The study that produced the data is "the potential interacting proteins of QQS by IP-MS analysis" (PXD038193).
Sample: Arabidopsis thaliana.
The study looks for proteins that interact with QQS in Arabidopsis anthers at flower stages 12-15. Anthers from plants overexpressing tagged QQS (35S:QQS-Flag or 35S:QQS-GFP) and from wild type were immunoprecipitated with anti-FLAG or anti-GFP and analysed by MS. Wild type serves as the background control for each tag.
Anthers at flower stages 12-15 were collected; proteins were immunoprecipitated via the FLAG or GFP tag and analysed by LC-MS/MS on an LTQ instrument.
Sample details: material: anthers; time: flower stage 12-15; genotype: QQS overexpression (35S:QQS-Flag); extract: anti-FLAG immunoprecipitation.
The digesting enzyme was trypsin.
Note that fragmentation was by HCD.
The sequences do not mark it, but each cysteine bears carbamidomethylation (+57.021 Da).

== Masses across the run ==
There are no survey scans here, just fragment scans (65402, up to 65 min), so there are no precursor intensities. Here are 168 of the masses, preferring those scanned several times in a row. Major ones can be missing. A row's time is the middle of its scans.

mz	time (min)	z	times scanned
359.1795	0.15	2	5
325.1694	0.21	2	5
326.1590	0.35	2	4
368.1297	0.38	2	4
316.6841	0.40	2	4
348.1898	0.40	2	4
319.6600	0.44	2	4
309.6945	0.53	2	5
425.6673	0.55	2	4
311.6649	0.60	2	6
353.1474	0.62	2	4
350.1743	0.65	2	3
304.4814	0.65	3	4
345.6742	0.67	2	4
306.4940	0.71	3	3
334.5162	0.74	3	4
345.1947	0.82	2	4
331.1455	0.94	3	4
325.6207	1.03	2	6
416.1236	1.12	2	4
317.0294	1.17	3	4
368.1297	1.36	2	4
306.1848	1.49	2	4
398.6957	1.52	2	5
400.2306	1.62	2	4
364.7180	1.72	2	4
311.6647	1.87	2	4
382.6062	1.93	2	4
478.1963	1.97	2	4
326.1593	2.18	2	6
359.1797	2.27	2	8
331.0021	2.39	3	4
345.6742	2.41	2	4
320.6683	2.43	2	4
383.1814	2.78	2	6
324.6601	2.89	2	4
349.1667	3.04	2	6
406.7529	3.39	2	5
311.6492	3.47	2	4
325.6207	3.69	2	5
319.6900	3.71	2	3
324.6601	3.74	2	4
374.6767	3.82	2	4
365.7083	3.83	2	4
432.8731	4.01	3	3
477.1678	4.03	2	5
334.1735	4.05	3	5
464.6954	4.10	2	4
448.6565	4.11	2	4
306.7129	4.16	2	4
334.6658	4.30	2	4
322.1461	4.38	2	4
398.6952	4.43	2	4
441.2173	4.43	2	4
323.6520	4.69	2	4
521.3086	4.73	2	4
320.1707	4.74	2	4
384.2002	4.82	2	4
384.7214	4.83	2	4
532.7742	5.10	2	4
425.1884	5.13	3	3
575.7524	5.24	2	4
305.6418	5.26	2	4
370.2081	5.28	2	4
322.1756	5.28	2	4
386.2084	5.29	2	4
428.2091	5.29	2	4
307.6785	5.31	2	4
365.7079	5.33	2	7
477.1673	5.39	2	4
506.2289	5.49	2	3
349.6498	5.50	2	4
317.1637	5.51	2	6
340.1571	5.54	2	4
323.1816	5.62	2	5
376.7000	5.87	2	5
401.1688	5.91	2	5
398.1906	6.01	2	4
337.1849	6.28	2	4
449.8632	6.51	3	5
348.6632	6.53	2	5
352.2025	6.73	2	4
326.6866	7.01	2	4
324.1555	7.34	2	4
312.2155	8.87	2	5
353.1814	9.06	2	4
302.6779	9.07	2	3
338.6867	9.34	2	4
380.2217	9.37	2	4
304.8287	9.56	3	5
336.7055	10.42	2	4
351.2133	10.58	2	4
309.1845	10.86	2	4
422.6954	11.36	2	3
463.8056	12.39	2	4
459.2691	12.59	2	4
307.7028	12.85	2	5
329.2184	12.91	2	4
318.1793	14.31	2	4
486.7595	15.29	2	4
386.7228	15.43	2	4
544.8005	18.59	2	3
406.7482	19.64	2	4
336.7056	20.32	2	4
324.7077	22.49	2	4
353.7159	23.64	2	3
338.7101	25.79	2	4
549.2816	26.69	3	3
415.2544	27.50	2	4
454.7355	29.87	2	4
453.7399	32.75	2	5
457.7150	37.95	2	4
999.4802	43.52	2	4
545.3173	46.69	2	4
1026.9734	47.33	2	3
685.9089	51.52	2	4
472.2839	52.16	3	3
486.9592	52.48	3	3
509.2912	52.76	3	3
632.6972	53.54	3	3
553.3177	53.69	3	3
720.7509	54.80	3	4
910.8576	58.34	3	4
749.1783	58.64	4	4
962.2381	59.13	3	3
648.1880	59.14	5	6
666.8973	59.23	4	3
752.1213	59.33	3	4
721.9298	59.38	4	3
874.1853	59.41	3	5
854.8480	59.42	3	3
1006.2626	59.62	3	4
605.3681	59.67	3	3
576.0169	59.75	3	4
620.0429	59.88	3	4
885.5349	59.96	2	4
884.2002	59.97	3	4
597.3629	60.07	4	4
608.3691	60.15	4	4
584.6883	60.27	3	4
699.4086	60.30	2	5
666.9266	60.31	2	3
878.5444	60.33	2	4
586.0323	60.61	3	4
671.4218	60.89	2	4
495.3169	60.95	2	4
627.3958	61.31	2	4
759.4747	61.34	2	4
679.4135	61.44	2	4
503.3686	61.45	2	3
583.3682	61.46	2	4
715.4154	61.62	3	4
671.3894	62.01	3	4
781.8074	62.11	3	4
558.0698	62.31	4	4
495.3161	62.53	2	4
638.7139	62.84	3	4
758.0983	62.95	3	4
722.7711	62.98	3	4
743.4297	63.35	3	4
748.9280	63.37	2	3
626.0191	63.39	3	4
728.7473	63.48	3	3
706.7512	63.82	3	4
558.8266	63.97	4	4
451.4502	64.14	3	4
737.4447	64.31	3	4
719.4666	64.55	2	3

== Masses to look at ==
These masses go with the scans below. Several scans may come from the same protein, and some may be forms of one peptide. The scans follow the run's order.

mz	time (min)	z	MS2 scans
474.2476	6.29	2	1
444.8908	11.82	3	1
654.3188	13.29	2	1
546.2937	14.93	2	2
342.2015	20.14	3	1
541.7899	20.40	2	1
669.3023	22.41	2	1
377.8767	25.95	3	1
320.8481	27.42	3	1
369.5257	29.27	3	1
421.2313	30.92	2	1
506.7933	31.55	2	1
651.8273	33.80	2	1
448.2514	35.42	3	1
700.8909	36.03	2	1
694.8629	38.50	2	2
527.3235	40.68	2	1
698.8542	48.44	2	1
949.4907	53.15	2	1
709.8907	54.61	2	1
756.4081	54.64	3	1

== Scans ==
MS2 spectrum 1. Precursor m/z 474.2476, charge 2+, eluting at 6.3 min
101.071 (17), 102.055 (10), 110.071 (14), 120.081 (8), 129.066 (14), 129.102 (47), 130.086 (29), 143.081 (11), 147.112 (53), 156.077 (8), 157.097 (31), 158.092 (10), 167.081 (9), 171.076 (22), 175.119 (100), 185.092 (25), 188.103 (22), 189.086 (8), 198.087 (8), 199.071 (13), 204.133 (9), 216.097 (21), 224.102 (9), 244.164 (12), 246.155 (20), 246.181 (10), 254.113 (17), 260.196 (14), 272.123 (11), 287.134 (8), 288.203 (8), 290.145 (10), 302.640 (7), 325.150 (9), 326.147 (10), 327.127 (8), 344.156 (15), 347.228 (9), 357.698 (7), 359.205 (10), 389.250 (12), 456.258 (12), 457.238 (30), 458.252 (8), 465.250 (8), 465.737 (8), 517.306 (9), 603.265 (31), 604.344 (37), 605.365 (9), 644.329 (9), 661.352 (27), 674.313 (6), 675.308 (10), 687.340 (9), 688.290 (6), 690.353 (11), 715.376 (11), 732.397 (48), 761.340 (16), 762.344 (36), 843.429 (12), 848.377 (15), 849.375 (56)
Peak assignments: y1 +R (175.119), y2 +I (288.203), y3 +T (389.250), y4 +Q (517.306), y5 +S (604.344), y6 +Q (732.397), b2 +NT (216.097), b3 +Q (344.156), y1-NH3 (158.092), y6-NH3 (715.376), y6-H2O(2+) (357.698), b2-H2O (198.087), b2-NH3 (199.071), b3-H2O (326.147), b3-NH3 (327.127), a2 (188.103), precursor-NH3(2+) (465.737), Imm-Q (101.071)
Leading candidate: NTQSQTIR
Reliability: confident
Could also be: none found
From: Brefeldin A-inhibited guanine nucleotide-exchange protein 5 (BIG5, F4IXW2)

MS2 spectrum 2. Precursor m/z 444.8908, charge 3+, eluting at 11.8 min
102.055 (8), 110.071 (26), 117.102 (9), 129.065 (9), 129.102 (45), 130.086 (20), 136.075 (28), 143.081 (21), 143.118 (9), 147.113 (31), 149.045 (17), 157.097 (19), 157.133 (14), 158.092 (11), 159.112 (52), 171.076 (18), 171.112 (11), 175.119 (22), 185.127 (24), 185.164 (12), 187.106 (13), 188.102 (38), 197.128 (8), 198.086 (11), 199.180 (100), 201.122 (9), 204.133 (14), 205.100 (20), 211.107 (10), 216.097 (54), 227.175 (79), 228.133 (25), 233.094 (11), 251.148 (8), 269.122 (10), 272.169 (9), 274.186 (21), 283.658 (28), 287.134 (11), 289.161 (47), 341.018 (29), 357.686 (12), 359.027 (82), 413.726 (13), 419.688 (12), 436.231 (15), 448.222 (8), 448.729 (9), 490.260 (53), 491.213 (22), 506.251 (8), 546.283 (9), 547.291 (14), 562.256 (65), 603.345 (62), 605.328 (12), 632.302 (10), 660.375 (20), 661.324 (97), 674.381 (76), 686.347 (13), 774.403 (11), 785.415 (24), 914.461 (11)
Peak assignments: y1 +R (175.119), y2 +P (272.169), y6 (686.347), y7 +V (785.415), y8 +E (914.461), b2 +SV (187.106), y1-NH3 (158.092), y8-H2O(2+) (448.729), a2 (159.112), Imm-E (102.055)
Leading candidate: SVTMEVGDNKPR
Reliability: likely
Could also be: none found
From: Brefeldin A-inhibited guanine nucleotide-exchange protein 5 (BIG5, F4IXW2), if the peptide is right

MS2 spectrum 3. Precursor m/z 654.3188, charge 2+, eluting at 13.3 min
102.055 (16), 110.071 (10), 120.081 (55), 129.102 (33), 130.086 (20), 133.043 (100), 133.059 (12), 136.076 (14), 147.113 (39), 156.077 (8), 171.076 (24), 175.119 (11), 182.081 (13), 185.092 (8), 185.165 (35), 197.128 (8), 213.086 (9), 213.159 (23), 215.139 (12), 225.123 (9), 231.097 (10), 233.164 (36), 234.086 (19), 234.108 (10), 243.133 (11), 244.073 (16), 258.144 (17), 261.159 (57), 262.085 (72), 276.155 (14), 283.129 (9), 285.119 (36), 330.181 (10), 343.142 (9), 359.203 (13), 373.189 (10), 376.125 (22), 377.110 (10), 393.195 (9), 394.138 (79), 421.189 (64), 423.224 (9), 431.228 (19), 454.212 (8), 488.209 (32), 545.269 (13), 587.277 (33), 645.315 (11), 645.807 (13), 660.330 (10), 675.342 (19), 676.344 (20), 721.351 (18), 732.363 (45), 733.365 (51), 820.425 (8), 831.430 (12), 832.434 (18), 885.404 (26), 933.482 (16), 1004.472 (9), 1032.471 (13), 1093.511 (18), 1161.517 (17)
Peak assignments: y1 +K (147.113), y2 +E (276.155), y3 +F (423.224), y6 +PSN (721.351), y7 +V (820.425), b4 (488.209), b5 +V (587.277), b8 +PSN (885.404), b9 +F (1032.471), b10 +E (1161.517), y1-H2O (129.102), y1-NH3 (130.086), y2-H2O (258.144), a9 (1004.472), precursor-H2O(2+) (645.315), precursor-NH3(2+) (645.807), Imm-E (102.055), Imm-F (120.081)
Leading candidate: SREDVPSNFEK
Reliability: confident
Could also be: none found
From: Brefeldin A-inhibited guanine nucleotide-exchange protein 5 (BIG5, F4IXW2)
Probably mixed in: IVCTVGPSTNTR [z=2] - y1 (175.119), b2 (213.159), b3 (373.189), y6 (675.342), y7 (732.363), y8 (831.430)

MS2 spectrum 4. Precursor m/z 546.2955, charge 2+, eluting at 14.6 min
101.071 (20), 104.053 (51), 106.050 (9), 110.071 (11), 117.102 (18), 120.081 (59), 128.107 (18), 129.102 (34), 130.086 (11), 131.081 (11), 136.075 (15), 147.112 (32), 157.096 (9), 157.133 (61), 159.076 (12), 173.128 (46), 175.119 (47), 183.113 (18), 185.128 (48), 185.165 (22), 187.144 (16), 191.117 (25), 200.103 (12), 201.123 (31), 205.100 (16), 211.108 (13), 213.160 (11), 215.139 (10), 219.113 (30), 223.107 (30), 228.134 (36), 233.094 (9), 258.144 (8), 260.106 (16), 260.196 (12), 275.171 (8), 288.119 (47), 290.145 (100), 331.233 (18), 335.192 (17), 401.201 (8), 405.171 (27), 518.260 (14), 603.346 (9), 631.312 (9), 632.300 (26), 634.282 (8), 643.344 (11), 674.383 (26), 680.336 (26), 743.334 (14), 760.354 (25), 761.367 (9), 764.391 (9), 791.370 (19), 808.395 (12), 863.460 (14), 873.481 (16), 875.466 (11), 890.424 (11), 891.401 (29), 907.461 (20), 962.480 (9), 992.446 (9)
Peak assignments: y1 +K (147.112), y2 +Q (275.171), y5 +SLQ (603.346), y6 +A (674.383), y8 +AQ (873.481), b2 +FA (219.113), y1-H2O (129.102), y1-NH3 (130.086), y2-NH3 (258.144), a2 (191.117), Imm-Q (101.071), Imm-F (120.081)
Leading candidate: FAAQASLQQK
Reliability: probable
Could also be: none found
From: Calcium-dependent lipid-binding family protein (At1g48090, A0A1P8AMQ1)

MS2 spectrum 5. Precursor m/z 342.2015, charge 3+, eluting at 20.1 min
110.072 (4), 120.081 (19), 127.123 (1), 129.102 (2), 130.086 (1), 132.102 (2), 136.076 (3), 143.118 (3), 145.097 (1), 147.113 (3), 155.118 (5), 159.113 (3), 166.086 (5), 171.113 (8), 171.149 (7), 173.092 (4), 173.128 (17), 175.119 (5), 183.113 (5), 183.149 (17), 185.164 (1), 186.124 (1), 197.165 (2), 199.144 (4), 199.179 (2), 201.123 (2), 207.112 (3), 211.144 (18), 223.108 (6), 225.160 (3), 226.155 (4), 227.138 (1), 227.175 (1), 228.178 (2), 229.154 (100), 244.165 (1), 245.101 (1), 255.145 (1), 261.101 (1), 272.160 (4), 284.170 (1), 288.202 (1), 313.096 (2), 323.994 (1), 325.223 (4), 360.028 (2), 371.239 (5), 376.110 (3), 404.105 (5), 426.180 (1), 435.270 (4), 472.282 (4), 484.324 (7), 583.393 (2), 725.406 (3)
Peak assignments: y1 +R (175.119), y2 +I (288.202), y6 (725.406), a2 (159.113), Imm-H (110.072)
Leading candidate: VSISNVHIR
Reliability: probable
Could also be: none found
From: Calcium-dependent lipid-binding family protein (At1g48090, A0A1P8AMQ1)

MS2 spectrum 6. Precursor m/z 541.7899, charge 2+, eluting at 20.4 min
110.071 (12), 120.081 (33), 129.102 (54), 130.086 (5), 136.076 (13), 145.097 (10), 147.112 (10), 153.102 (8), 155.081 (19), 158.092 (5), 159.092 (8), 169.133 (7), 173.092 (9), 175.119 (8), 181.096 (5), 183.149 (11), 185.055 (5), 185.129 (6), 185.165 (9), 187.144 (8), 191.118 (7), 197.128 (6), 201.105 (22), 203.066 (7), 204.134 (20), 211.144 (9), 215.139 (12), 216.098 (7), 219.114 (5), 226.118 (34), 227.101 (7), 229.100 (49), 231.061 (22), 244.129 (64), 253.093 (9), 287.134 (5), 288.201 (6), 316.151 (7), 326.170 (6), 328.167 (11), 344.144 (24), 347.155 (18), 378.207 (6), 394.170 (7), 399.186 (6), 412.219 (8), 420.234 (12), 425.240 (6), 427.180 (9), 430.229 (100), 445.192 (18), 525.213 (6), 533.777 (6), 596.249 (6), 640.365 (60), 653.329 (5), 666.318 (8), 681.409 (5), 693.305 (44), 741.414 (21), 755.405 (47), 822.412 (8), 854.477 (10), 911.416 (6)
Peak assignments: none made
Leading candidate: no reliable match

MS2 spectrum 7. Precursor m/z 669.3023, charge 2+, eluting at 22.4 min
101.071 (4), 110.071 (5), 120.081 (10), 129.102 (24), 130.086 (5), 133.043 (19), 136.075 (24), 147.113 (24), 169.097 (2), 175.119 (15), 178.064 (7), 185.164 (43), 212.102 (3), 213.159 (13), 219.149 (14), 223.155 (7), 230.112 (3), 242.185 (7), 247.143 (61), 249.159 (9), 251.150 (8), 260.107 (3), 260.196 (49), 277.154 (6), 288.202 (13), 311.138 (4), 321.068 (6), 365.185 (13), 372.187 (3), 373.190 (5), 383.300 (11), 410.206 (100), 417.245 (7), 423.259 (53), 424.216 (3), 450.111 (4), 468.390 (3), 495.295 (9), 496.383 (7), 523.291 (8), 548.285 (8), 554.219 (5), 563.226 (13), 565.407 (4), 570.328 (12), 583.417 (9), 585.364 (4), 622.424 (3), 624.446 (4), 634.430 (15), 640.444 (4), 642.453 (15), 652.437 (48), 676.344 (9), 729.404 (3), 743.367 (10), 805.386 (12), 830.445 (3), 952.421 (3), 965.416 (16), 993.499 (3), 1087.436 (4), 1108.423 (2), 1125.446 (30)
Peak assignments: y1 +R (175.119), y2 +I (288.202), y3 +E (417.245), y4 +M (548.285), y5 +Q (676.344), y6 +E (805.386), y7 +C (965.416), y8 +C (1125.446), y8(2+) (563.226), b2 +LV (213.159), b3 +C (373.190), y8-NH3 (1108.423), y8-H2O(2+) (554.219), a2 (185.164), int. CCE (450.111), Imm-Q (101.071), Imm-C(cam) (133.043)
Leading candidate: LVCCEQMEIR
Reliability: confident
Could also be: none found
From: Brefeldin A-inhibited guanine nucleotide-exchange protein 5 (BIG5, F4IXW2)

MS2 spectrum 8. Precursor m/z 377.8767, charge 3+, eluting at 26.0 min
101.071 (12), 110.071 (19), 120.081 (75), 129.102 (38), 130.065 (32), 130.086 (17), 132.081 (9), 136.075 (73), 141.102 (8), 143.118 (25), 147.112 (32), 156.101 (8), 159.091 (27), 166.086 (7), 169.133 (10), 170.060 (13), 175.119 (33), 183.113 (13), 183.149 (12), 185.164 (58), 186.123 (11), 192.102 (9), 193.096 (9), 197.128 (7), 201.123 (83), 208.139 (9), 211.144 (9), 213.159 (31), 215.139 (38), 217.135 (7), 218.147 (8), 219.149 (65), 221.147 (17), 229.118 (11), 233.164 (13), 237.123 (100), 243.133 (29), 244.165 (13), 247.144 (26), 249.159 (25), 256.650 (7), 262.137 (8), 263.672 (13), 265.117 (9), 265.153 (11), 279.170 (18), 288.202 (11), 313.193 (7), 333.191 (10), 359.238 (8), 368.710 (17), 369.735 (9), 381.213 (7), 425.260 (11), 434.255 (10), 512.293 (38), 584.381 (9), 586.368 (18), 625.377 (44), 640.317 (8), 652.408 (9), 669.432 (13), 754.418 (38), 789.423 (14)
Peak assignments: y1 +R (175.119), y2 +L (288.202), y3 +H (425.260), y4 +S (512.293), y4(2+) (256.650), y5 +I (625.377), y5(2+) (313.193), y6 +E (754.418), y7(2+) +I (434.255), b2 +TY (265.117), y6-H2O(2+) (368.710), a2 (237.123), Imm-H (110.071), Imm-Y (136.075)
Leading candidate: TYIEISHLR
Reliability: confident
Could also be: none found
From: Calcium-dependent lipid-binding family protein (At1g48090, A0A1P8AMQ1)

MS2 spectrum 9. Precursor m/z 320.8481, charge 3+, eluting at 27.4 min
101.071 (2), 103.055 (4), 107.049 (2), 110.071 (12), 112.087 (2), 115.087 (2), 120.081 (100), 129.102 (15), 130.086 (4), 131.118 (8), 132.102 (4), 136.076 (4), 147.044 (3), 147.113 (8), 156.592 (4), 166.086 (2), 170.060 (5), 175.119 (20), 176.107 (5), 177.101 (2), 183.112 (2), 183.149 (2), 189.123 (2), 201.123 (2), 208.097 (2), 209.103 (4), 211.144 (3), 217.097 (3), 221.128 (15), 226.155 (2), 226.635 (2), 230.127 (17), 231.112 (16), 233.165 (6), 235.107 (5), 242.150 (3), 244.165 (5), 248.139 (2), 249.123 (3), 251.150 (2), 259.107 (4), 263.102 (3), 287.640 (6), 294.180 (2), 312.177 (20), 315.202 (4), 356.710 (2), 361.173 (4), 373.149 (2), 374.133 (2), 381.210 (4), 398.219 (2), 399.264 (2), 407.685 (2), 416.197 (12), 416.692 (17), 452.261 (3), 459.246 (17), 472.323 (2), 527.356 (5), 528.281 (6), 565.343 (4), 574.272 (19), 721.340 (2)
Peak assignments: y1 +K (147.113), y2 +P (244.165), y3 +A (315.202), y4 +H (452.261), y4(2+) (226.635), y5 +L (565.343), y6(2+) +F (356.710), b2 +FT (249.123), y1-H2O (129.102), y1-NH3 (130.086), y2-H2O (226.155), b2-H2O (231.112), a2 (221.128), int. FLH (398.219), Imm-H (110.071), Imm-F (120.081)
Leading candidate: FTFLHAPK
Reliability: confident
Could also be: none found
From: Brefeldin A-inhibited guanine nucleotide-exchange protein 5 (BIG5, F4IXW2)

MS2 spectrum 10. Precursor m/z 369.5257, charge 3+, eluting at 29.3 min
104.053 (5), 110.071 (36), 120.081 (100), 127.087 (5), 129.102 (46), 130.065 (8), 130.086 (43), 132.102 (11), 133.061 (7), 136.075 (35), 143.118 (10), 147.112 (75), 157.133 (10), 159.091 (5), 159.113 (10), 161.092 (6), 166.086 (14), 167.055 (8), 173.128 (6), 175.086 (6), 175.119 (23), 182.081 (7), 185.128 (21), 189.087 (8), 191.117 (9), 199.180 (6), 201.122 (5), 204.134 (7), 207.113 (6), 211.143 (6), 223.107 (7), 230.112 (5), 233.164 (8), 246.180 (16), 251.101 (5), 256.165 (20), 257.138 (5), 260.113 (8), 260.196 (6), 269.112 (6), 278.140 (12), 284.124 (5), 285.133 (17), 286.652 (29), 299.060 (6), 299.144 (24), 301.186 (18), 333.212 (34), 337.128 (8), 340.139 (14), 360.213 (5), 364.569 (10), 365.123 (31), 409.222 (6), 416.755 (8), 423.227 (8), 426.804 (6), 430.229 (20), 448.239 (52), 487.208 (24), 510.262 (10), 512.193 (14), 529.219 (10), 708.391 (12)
Peak assignments: y1 +K (147.112), y2 +V (246.180), y3 +S (333.212), y4 +D (448.239), y6 +FI (708.391), y7(2+) +H (423.227), y1-H2O (129.102), y1-NH3 (130.086), y4-H2O (430.229), b4-NH3 (529.219), int. FH-CO (257.138), int. FH (285.133), Imm-H (110.071), Imm-F (120.081)
Leading candidate: NFHFIDSVK
Reliability: confident
Could also be: none found
From: Brefeldin A-inhibited guanine nucleotide-exchange protein 5 (BIG5, F4IXW2)

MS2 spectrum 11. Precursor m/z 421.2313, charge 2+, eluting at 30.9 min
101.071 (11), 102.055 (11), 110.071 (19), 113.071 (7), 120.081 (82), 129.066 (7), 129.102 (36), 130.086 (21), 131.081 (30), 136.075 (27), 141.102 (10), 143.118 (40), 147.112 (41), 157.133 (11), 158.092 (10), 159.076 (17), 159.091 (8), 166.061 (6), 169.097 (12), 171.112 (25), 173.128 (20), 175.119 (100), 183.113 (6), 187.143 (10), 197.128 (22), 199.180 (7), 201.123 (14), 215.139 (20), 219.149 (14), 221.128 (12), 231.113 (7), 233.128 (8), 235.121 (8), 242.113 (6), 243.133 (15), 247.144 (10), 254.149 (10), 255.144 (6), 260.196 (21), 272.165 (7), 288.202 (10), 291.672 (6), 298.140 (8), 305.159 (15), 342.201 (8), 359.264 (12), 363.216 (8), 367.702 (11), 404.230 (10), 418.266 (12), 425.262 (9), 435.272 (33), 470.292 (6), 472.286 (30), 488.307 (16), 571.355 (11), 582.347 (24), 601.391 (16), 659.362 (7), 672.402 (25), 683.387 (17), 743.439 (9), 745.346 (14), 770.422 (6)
Peak assignments: y1 +R (175.119), y2 +L (288.202), y3 +F (435.272), y4 +F (582.347), y4(2+) (291.672), y5 +T (683.387), y5(2+) (342.201), y6 +S (770.422), b2 +AS (159.076), y1-NH3 (158.092), b3-H2O (242.113), a2 (131.081), Imm-F (120.081)
Leading candidate: ASTFFLR
Reliability: confident
Could also be: none found
From: Calcium-dependent lipid-binding family protein (At1g48090, A0A1P8AMQ1)

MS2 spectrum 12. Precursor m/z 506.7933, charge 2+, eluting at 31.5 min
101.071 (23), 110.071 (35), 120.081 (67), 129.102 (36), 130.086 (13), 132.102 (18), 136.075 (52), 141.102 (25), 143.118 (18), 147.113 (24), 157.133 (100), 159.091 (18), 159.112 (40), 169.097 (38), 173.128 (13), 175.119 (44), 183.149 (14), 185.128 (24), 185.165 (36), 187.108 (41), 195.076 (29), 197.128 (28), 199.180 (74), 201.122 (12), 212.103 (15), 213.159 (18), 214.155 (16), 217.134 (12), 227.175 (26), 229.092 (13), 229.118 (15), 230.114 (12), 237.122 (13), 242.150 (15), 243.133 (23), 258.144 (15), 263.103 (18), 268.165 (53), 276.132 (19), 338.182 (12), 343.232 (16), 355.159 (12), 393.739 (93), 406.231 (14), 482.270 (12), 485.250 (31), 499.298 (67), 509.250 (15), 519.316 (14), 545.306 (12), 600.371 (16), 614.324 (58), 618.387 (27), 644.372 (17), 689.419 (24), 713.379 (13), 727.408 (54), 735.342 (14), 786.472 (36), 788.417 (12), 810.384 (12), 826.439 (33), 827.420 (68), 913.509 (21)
Peak assignments: y2 +PN (230.114), y4 +IR (499.298), y5 +D (614.324), y6 +L (727.408), y8 +SV (913.509), b2 +VS (187.108), y2-H2O (212.103), y4-NH3 (482.270), b2-H2O (169.097), b3-H2O (268.165), a2 (159.112)
Leading candidate: VSVLDIRPN
Reliability: confident
Could also be: none found
From: Calcium-dependent lipid-binding family protein (At1g48090, A0A1P8AMQ1)

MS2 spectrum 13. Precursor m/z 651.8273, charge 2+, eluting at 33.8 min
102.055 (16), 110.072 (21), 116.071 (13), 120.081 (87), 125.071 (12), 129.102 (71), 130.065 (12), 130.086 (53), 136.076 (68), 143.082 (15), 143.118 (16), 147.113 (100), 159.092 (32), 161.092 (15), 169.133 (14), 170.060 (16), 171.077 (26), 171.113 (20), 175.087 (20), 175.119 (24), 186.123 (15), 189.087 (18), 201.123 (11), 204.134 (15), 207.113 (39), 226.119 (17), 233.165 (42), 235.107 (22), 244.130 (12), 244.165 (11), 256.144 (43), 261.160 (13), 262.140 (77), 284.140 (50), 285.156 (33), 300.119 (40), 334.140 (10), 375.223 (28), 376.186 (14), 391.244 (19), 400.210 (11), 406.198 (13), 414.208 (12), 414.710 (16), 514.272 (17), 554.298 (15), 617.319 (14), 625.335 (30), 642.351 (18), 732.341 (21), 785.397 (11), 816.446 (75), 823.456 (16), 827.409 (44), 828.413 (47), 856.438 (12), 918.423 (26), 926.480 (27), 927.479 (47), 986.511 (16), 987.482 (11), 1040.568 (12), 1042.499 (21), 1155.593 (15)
Peak assignments: y1 +K (147.113), y6 (785.397), y7 +A (856.438), y8 +A (927.479), y9 +D (1042.499), b2 +IF (261.160), b3 +D (376.186), y1-H2O (129.102), y1-NH3 (130.086), a2 (233.165), int. FDA (334.140), Imm-H (110.072), Imm-F (120.081)
Leading candidate: IFDAALDCLHK
Reliability: confident
Could also be: none found
From: Brefeldin A-inhibited guanine nucleotide-exchange protein 5 (BIG5, F4IXW2)

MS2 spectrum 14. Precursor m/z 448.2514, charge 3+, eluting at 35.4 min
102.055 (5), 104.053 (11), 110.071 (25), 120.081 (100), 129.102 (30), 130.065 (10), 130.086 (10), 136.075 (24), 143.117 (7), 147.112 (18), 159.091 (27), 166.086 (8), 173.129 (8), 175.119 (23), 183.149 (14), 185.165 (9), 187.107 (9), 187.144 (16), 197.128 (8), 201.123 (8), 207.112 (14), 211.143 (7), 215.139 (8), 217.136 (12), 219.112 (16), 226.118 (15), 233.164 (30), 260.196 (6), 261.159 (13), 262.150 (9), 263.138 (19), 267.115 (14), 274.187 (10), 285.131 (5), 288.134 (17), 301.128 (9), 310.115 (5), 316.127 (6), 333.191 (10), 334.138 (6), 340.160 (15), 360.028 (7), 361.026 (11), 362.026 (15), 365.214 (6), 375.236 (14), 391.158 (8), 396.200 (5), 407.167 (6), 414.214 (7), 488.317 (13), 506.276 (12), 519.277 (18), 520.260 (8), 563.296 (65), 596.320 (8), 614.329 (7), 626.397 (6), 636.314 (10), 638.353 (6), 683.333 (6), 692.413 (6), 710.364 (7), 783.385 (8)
Peak assignments: y1 +K (147.112), y2 +L (260.196), y5 +N(deam)GS (519.277), y7(2+) +PI (365.214), b2 +HY (301.128), b3 +L (414.214), b5 +LS (614.329), y1-H2O (129.102), y1-NH3 (130.086), b3-H2O (396.200), b5-H2O (596.320), Imm-H (110.071), Imm-Y (136.075)
Leading candidate: HYLLSPIN(deam)GSLK
Reliability: likely
Could also be: none found
From: Calcium-dependent lipid-binding family protein (At1g48090, A0A1P8AMQ1), if the peptide is right

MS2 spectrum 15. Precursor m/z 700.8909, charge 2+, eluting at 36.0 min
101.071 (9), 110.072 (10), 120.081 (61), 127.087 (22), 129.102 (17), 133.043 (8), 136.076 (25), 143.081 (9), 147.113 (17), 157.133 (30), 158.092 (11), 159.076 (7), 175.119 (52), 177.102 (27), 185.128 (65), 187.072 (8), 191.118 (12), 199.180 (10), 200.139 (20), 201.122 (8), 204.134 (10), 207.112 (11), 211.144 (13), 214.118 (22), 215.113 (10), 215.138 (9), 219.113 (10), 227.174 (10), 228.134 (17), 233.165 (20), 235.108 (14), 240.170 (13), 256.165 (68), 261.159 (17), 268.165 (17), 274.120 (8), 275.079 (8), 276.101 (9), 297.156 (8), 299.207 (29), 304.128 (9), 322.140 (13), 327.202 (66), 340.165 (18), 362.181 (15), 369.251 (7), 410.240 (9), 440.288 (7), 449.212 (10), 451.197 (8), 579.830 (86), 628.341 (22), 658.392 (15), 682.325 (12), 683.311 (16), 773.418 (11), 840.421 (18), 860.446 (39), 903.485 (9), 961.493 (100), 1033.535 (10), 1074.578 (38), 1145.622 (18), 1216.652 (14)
Peak assignments: y1 +R (175.119), y5 (658.392), y6 +D (773.418), y7 +S (860.446), y8 +T (961.493), y9 +I (1074.578), y10 +A (1145.622), y11 +A (1216.652), b2 +IA (185.128), b3 +A (256.165), b4 +A (327.202), b5 +I (440.288), y1-NH3 (158.092), a2 (157.133), a4 (299.207), int. AA (143.081), int. LL-CO (199.180), int. AAA (214.118), int. IT (215.138), int. LL (227.174), Imm-Q (101.071)
Leading candidate: IAAAITSDEQLLR
Reliability: confident
Could also be: none found
From: Calcium-dependent lipid-binding family protein (At1g48090, A0A1P8AMQ1)

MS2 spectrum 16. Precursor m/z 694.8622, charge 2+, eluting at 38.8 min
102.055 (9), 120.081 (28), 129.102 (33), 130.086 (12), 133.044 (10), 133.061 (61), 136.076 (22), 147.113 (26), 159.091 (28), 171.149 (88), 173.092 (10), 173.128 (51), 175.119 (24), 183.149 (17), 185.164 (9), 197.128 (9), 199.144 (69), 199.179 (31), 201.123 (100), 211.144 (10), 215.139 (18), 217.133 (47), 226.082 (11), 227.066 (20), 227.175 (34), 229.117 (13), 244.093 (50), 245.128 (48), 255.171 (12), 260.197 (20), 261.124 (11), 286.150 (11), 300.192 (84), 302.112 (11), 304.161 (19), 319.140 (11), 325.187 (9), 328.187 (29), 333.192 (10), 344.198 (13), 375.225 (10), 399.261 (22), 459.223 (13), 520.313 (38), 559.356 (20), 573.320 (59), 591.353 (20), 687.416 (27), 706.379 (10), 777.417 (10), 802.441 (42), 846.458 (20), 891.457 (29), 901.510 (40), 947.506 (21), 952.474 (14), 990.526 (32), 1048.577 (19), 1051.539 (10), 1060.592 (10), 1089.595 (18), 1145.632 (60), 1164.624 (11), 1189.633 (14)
Peak assignments: y1 +R (175.119), y5 (559.356), y6 +Q (687.416), y7 +D (802.441), y8 +V (901.510), y9 +F (1048.577), y10 +P (1145.632), y10(2+) (573.320), b2 +DQ (244.093), b2-H2O (226.082), b2-NH3 (227.066), int. PFV (344.198), int. PFVD (459.223), Imm-F (120.081)
Leading candidate: DQPFVDQGLLTR
Reliability: confident
Could also be: none found
From: Calcium-dependent lipid-binding family protein (At1g48090, A0A1P8AMQ1)
Probably mixed in: SLVVVNADAPYIK [z=2] - y1 (147.113), b2 (201.123), y2 (260.197), b3 (300.192), b4 (399.261), y4 (520.313), y5 (591.353), y6 (706.379), y7 (777.417), y8 (891.457), y9 (990.526), y10 (1089.595)

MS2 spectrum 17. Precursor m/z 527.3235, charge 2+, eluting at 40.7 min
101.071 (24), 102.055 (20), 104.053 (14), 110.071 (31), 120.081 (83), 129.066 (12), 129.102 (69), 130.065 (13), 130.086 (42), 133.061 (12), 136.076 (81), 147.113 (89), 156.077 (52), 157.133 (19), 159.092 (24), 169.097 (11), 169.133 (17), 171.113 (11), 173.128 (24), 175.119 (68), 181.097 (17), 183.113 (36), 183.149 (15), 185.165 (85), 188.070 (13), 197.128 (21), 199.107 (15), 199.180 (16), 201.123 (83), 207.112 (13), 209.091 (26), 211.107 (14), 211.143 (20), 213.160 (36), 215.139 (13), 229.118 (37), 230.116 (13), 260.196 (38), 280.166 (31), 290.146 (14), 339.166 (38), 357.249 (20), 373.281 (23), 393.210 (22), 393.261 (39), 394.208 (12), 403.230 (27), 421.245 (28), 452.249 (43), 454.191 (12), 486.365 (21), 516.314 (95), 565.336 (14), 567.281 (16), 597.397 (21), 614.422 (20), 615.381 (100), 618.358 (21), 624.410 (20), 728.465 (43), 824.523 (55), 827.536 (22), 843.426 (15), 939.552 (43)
Peak assignments: y1 +R (175.119), y2 +D (290.146), y3 +I (403.230), y4 +L (516.314), y5 +V (615.381), y6 +I (728.465), y7 +V (827.536), b2-H2O (209.091), b4-H2O (421.245), a1 (102.055), a2 (199.107)
Leading candidate: EPVIVLIDR
Reliability: probable
Could also be: none found
From: Calcium-dependent lipid-binding family protein (At1g48090, A0A1P8AMQ1)

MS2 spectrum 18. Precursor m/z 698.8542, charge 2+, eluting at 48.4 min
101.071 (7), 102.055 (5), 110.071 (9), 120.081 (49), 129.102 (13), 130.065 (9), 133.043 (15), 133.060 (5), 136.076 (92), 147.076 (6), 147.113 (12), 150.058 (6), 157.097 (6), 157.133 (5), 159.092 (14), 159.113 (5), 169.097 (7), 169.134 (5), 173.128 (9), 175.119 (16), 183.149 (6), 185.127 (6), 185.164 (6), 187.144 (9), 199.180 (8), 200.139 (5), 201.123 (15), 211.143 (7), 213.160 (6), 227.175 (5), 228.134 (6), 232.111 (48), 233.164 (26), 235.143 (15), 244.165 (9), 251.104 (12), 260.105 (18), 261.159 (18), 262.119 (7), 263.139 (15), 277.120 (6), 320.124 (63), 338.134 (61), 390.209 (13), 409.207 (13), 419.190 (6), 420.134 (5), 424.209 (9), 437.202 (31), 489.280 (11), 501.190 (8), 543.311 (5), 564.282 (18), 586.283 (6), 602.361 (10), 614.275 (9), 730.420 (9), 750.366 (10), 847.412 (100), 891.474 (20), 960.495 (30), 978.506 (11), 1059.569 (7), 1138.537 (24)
Peak assignments: y1 +K (147.113), y5 (564.282), y6 +W (750.366), y7 +P (847.412), y7(2+) (424.209), y8 +L (960.495), y9 +V (1059.569), b3 +SSY (338.134), b4 +V (437.202), y1-H2O (129.102), b3-H2O (320.124), b4-H2O (419.190), a2 (147.076), a4 (409.207), int. LS-CO (173.128), int. LP-CO (183.149), int. VL-CO (185.164), int. LS (201.123), int. LP (211.143), int. VL (213.160), int. YV-CO (235.143), int. SY (251.104), int. YV (263.139), int. PWGC (501.190), int. PWGCL (614.275), Imm-C(cam) (133.043), Imm-Y (136.076), Imm-W (159.092)
Leading candidate: SSYVLPWGCLSK
Reliability: confident
Could also be: none found
From: Calcium-dependent lipid-binding family protein (At1g48090, A0A1P8AMQ1)

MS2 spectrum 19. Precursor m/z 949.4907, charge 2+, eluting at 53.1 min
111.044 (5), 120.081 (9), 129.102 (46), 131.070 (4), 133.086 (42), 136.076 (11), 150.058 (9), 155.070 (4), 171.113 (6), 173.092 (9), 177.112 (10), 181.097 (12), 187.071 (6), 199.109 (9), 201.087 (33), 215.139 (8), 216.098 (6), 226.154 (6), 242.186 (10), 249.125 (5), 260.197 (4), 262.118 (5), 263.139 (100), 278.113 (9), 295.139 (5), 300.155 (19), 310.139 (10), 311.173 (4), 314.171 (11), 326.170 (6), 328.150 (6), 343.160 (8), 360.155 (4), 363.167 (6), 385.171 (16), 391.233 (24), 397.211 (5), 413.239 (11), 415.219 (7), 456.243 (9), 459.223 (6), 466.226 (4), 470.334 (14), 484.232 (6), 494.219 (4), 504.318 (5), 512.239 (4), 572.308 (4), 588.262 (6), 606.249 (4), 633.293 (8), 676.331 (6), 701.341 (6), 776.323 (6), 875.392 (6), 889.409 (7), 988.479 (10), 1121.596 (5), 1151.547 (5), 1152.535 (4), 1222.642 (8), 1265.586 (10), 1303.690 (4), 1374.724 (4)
Peak assignments: y2 +PF (263.139), y3 +K (391.233), y4 +L (504.318), y9 (1121.596), y10 +T (1222.642), b2 +AE (201.087), b3 +L (314.171), b4 +T (415.219), b6 +NF (676.331), b4-H2O (397.211), b5-NH3 (512.239), a2 (173.092), int. NDI (343.160), int. TNF (363.167), int. NDIL (456.243), Imm-F (120.081)
Leading candidate: AELTNFTFQNDILKPF
Reliability: confident
Could also be: none found
From: Brefeldin A-inhibited guanine nucleotide-exchange protein 5 (BIG5, F4IXW2)

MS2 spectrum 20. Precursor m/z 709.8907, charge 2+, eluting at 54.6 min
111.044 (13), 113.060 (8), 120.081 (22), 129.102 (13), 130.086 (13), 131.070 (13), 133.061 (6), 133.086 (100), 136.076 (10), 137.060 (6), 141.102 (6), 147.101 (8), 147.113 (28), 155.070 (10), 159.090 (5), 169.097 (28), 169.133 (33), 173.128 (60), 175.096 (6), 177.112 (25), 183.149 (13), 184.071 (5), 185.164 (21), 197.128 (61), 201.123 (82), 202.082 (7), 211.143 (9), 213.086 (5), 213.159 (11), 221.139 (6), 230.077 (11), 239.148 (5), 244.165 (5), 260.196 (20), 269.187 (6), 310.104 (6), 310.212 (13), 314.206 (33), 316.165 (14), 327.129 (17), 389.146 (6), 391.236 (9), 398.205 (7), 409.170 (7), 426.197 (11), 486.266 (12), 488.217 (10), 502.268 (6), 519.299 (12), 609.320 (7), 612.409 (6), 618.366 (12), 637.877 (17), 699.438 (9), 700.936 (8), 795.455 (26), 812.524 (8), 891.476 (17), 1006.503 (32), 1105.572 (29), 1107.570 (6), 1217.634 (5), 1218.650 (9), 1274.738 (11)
Peak assignments: y1 +K (147.113), y2 +I (260.196), y3 +M (391.236), y4 +Q (519.299), y5 +V (618.366), y7 +CI (891.476), y8 +D (1006.503), y9 +V (1105.572), y10 +I (1218.650), b2 +SL (201.123), b3 +I (314.206), y1-H2O (129.102), y1-NH3 (130.086), y4-NH3 (502.268), a2 (173.128), int. DCI (389.146), int. IVDC (488.217)
Leading candidate: SLIVDCIVQMIK
Reliability: confident
Could also be: none found
From: Brefeldin A-inhibited guanine nucleotide-exchange protein 5 (BIG5, F4IXW2)
Probably mixed in: NDPVIPAFPDLHLSPAAILK [z=3] - b2 (230.077), b3 (327.129), b4 (426.197), y6 (612.409), y7 (699.438), y8 (812.524), y12 (1274.738)

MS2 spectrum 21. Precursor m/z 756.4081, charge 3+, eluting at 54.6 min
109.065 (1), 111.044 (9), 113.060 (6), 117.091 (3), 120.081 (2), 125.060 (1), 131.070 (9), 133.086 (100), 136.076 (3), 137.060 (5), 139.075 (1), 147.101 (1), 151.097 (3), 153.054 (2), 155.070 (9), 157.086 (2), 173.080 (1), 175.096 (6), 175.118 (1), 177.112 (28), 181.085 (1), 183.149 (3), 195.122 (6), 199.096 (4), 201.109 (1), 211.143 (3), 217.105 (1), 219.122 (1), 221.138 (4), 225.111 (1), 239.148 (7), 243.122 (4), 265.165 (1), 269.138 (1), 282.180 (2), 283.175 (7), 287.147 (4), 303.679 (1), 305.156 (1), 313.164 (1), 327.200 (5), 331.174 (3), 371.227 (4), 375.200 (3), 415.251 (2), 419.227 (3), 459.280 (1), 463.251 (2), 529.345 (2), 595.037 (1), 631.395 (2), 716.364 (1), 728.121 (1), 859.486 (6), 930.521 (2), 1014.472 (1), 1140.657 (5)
Peak assignments: y1 +R (175.118), y5 (631.395), y7 +PM (859.486), y8 +A (930.521), y10 +PL (1140.657), b9 (1014.472), y2-NH3 (305.156), Imm-F (120.081)
Leading candidate: MQGIQVDNQLPLAPMPVLFR
Reliability: likely
Could also be: none found
From: Calcium-dependent lipid-binding family protein (At1g48090, A0A1P8AMQ1), if the peptide is right

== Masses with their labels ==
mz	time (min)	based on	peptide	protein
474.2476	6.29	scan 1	NTQSQTIR	BIG5
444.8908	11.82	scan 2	SVTMEVGDNKPR (uncertain)	BIG5, if the peptide is right
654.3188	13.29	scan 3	SREDVPSNFEK	BIG5
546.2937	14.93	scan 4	FAAQASLQQK	Calcium-dependent lipid-binding family protein (A0A1P8AMQ1)
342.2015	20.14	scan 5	VSISNVHIR	Calcium-dependent lipid-binding family protein (A0A1P8AMQ1)
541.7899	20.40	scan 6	not assigned	-
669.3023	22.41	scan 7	LVCCEQMEIR	BIG5
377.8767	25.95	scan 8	TYIEISHLR	Calcium-dependent lipid-binding family protein (A0A1P8AMQ1)
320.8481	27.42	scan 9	FTFLHAPK	BIG5
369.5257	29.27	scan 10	NFHFIDSVK	BIG5
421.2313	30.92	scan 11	ASTFFLR	Calcium-dependent lipid-binding family protein (A0A1P8AMQ1)
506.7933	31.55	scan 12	VSVLDIRPN	Calcium-dependent lipid-binding family protein (A0A1P8AMQ1)
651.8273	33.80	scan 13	IFDAALDCLHK	BIG5
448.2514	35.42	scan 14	HYLLSPIN(deam)GSLK (uncertain)	Calcium-dependent lipid-binding family protein (A0A1P8AMQ1), if the peptide is right
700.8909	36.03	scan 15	IAAAITSDEQLLR	Calcium-dependent lipid-binding family protein (A0A1P8AMQ1)
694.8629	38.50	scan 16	DQPFVDQGLLTR	Calcium-dependent lipid-binding family protein (A0A1P8AMQ1)
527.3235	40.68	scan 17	EPVIVLIDR	Calcium-dependent lipid-binding family protein (A0A1P8AMQ1)
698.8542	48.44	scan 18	SSYVLPWGCLSK	Calcium-dependent lipid-binding family protein (A0A1P8AMQ1)
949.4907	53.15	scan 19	AELTNFTFQNDILKPF	BIG5
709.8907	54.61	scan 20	SLIVDCIVQMIK	BIG5
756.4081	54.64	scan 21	MQGIQVDNQLPLAPMPVLFR (uncertain)	Calcium-dependent lipid-binding family protein (A0A1P8AMQ1), if the peptide is right

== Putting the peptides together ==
- Scans 1, 3, 7, 9, 10, 13, 19 and 20: 8 peptides of Brefeldin A-inhibited guanine nucleotide-exchange protein 5 (BIG5, F4IXW2). These scans cover residues 122-132, 383-391, 565-575, 897-904, 1078-1093, 1099-1118 and 1713-1722 of its 1739 residues. Scan 2 may belong here too.
- Scans 4, 5, 8, 11, 12, 15, 16, 17 and 18: 9 peptides of Calcium-dependent lipid-binding family protein (At1g48090, A0A1P8AMQ1). These scans cover residues 95-103, 172-180, 365-373, 388-397, 1669-1677, 2955-2966, 3000-3011, 3021-3027 and 3942-3954 of its 4173 residues. Scans 14 and 21 may belong here too.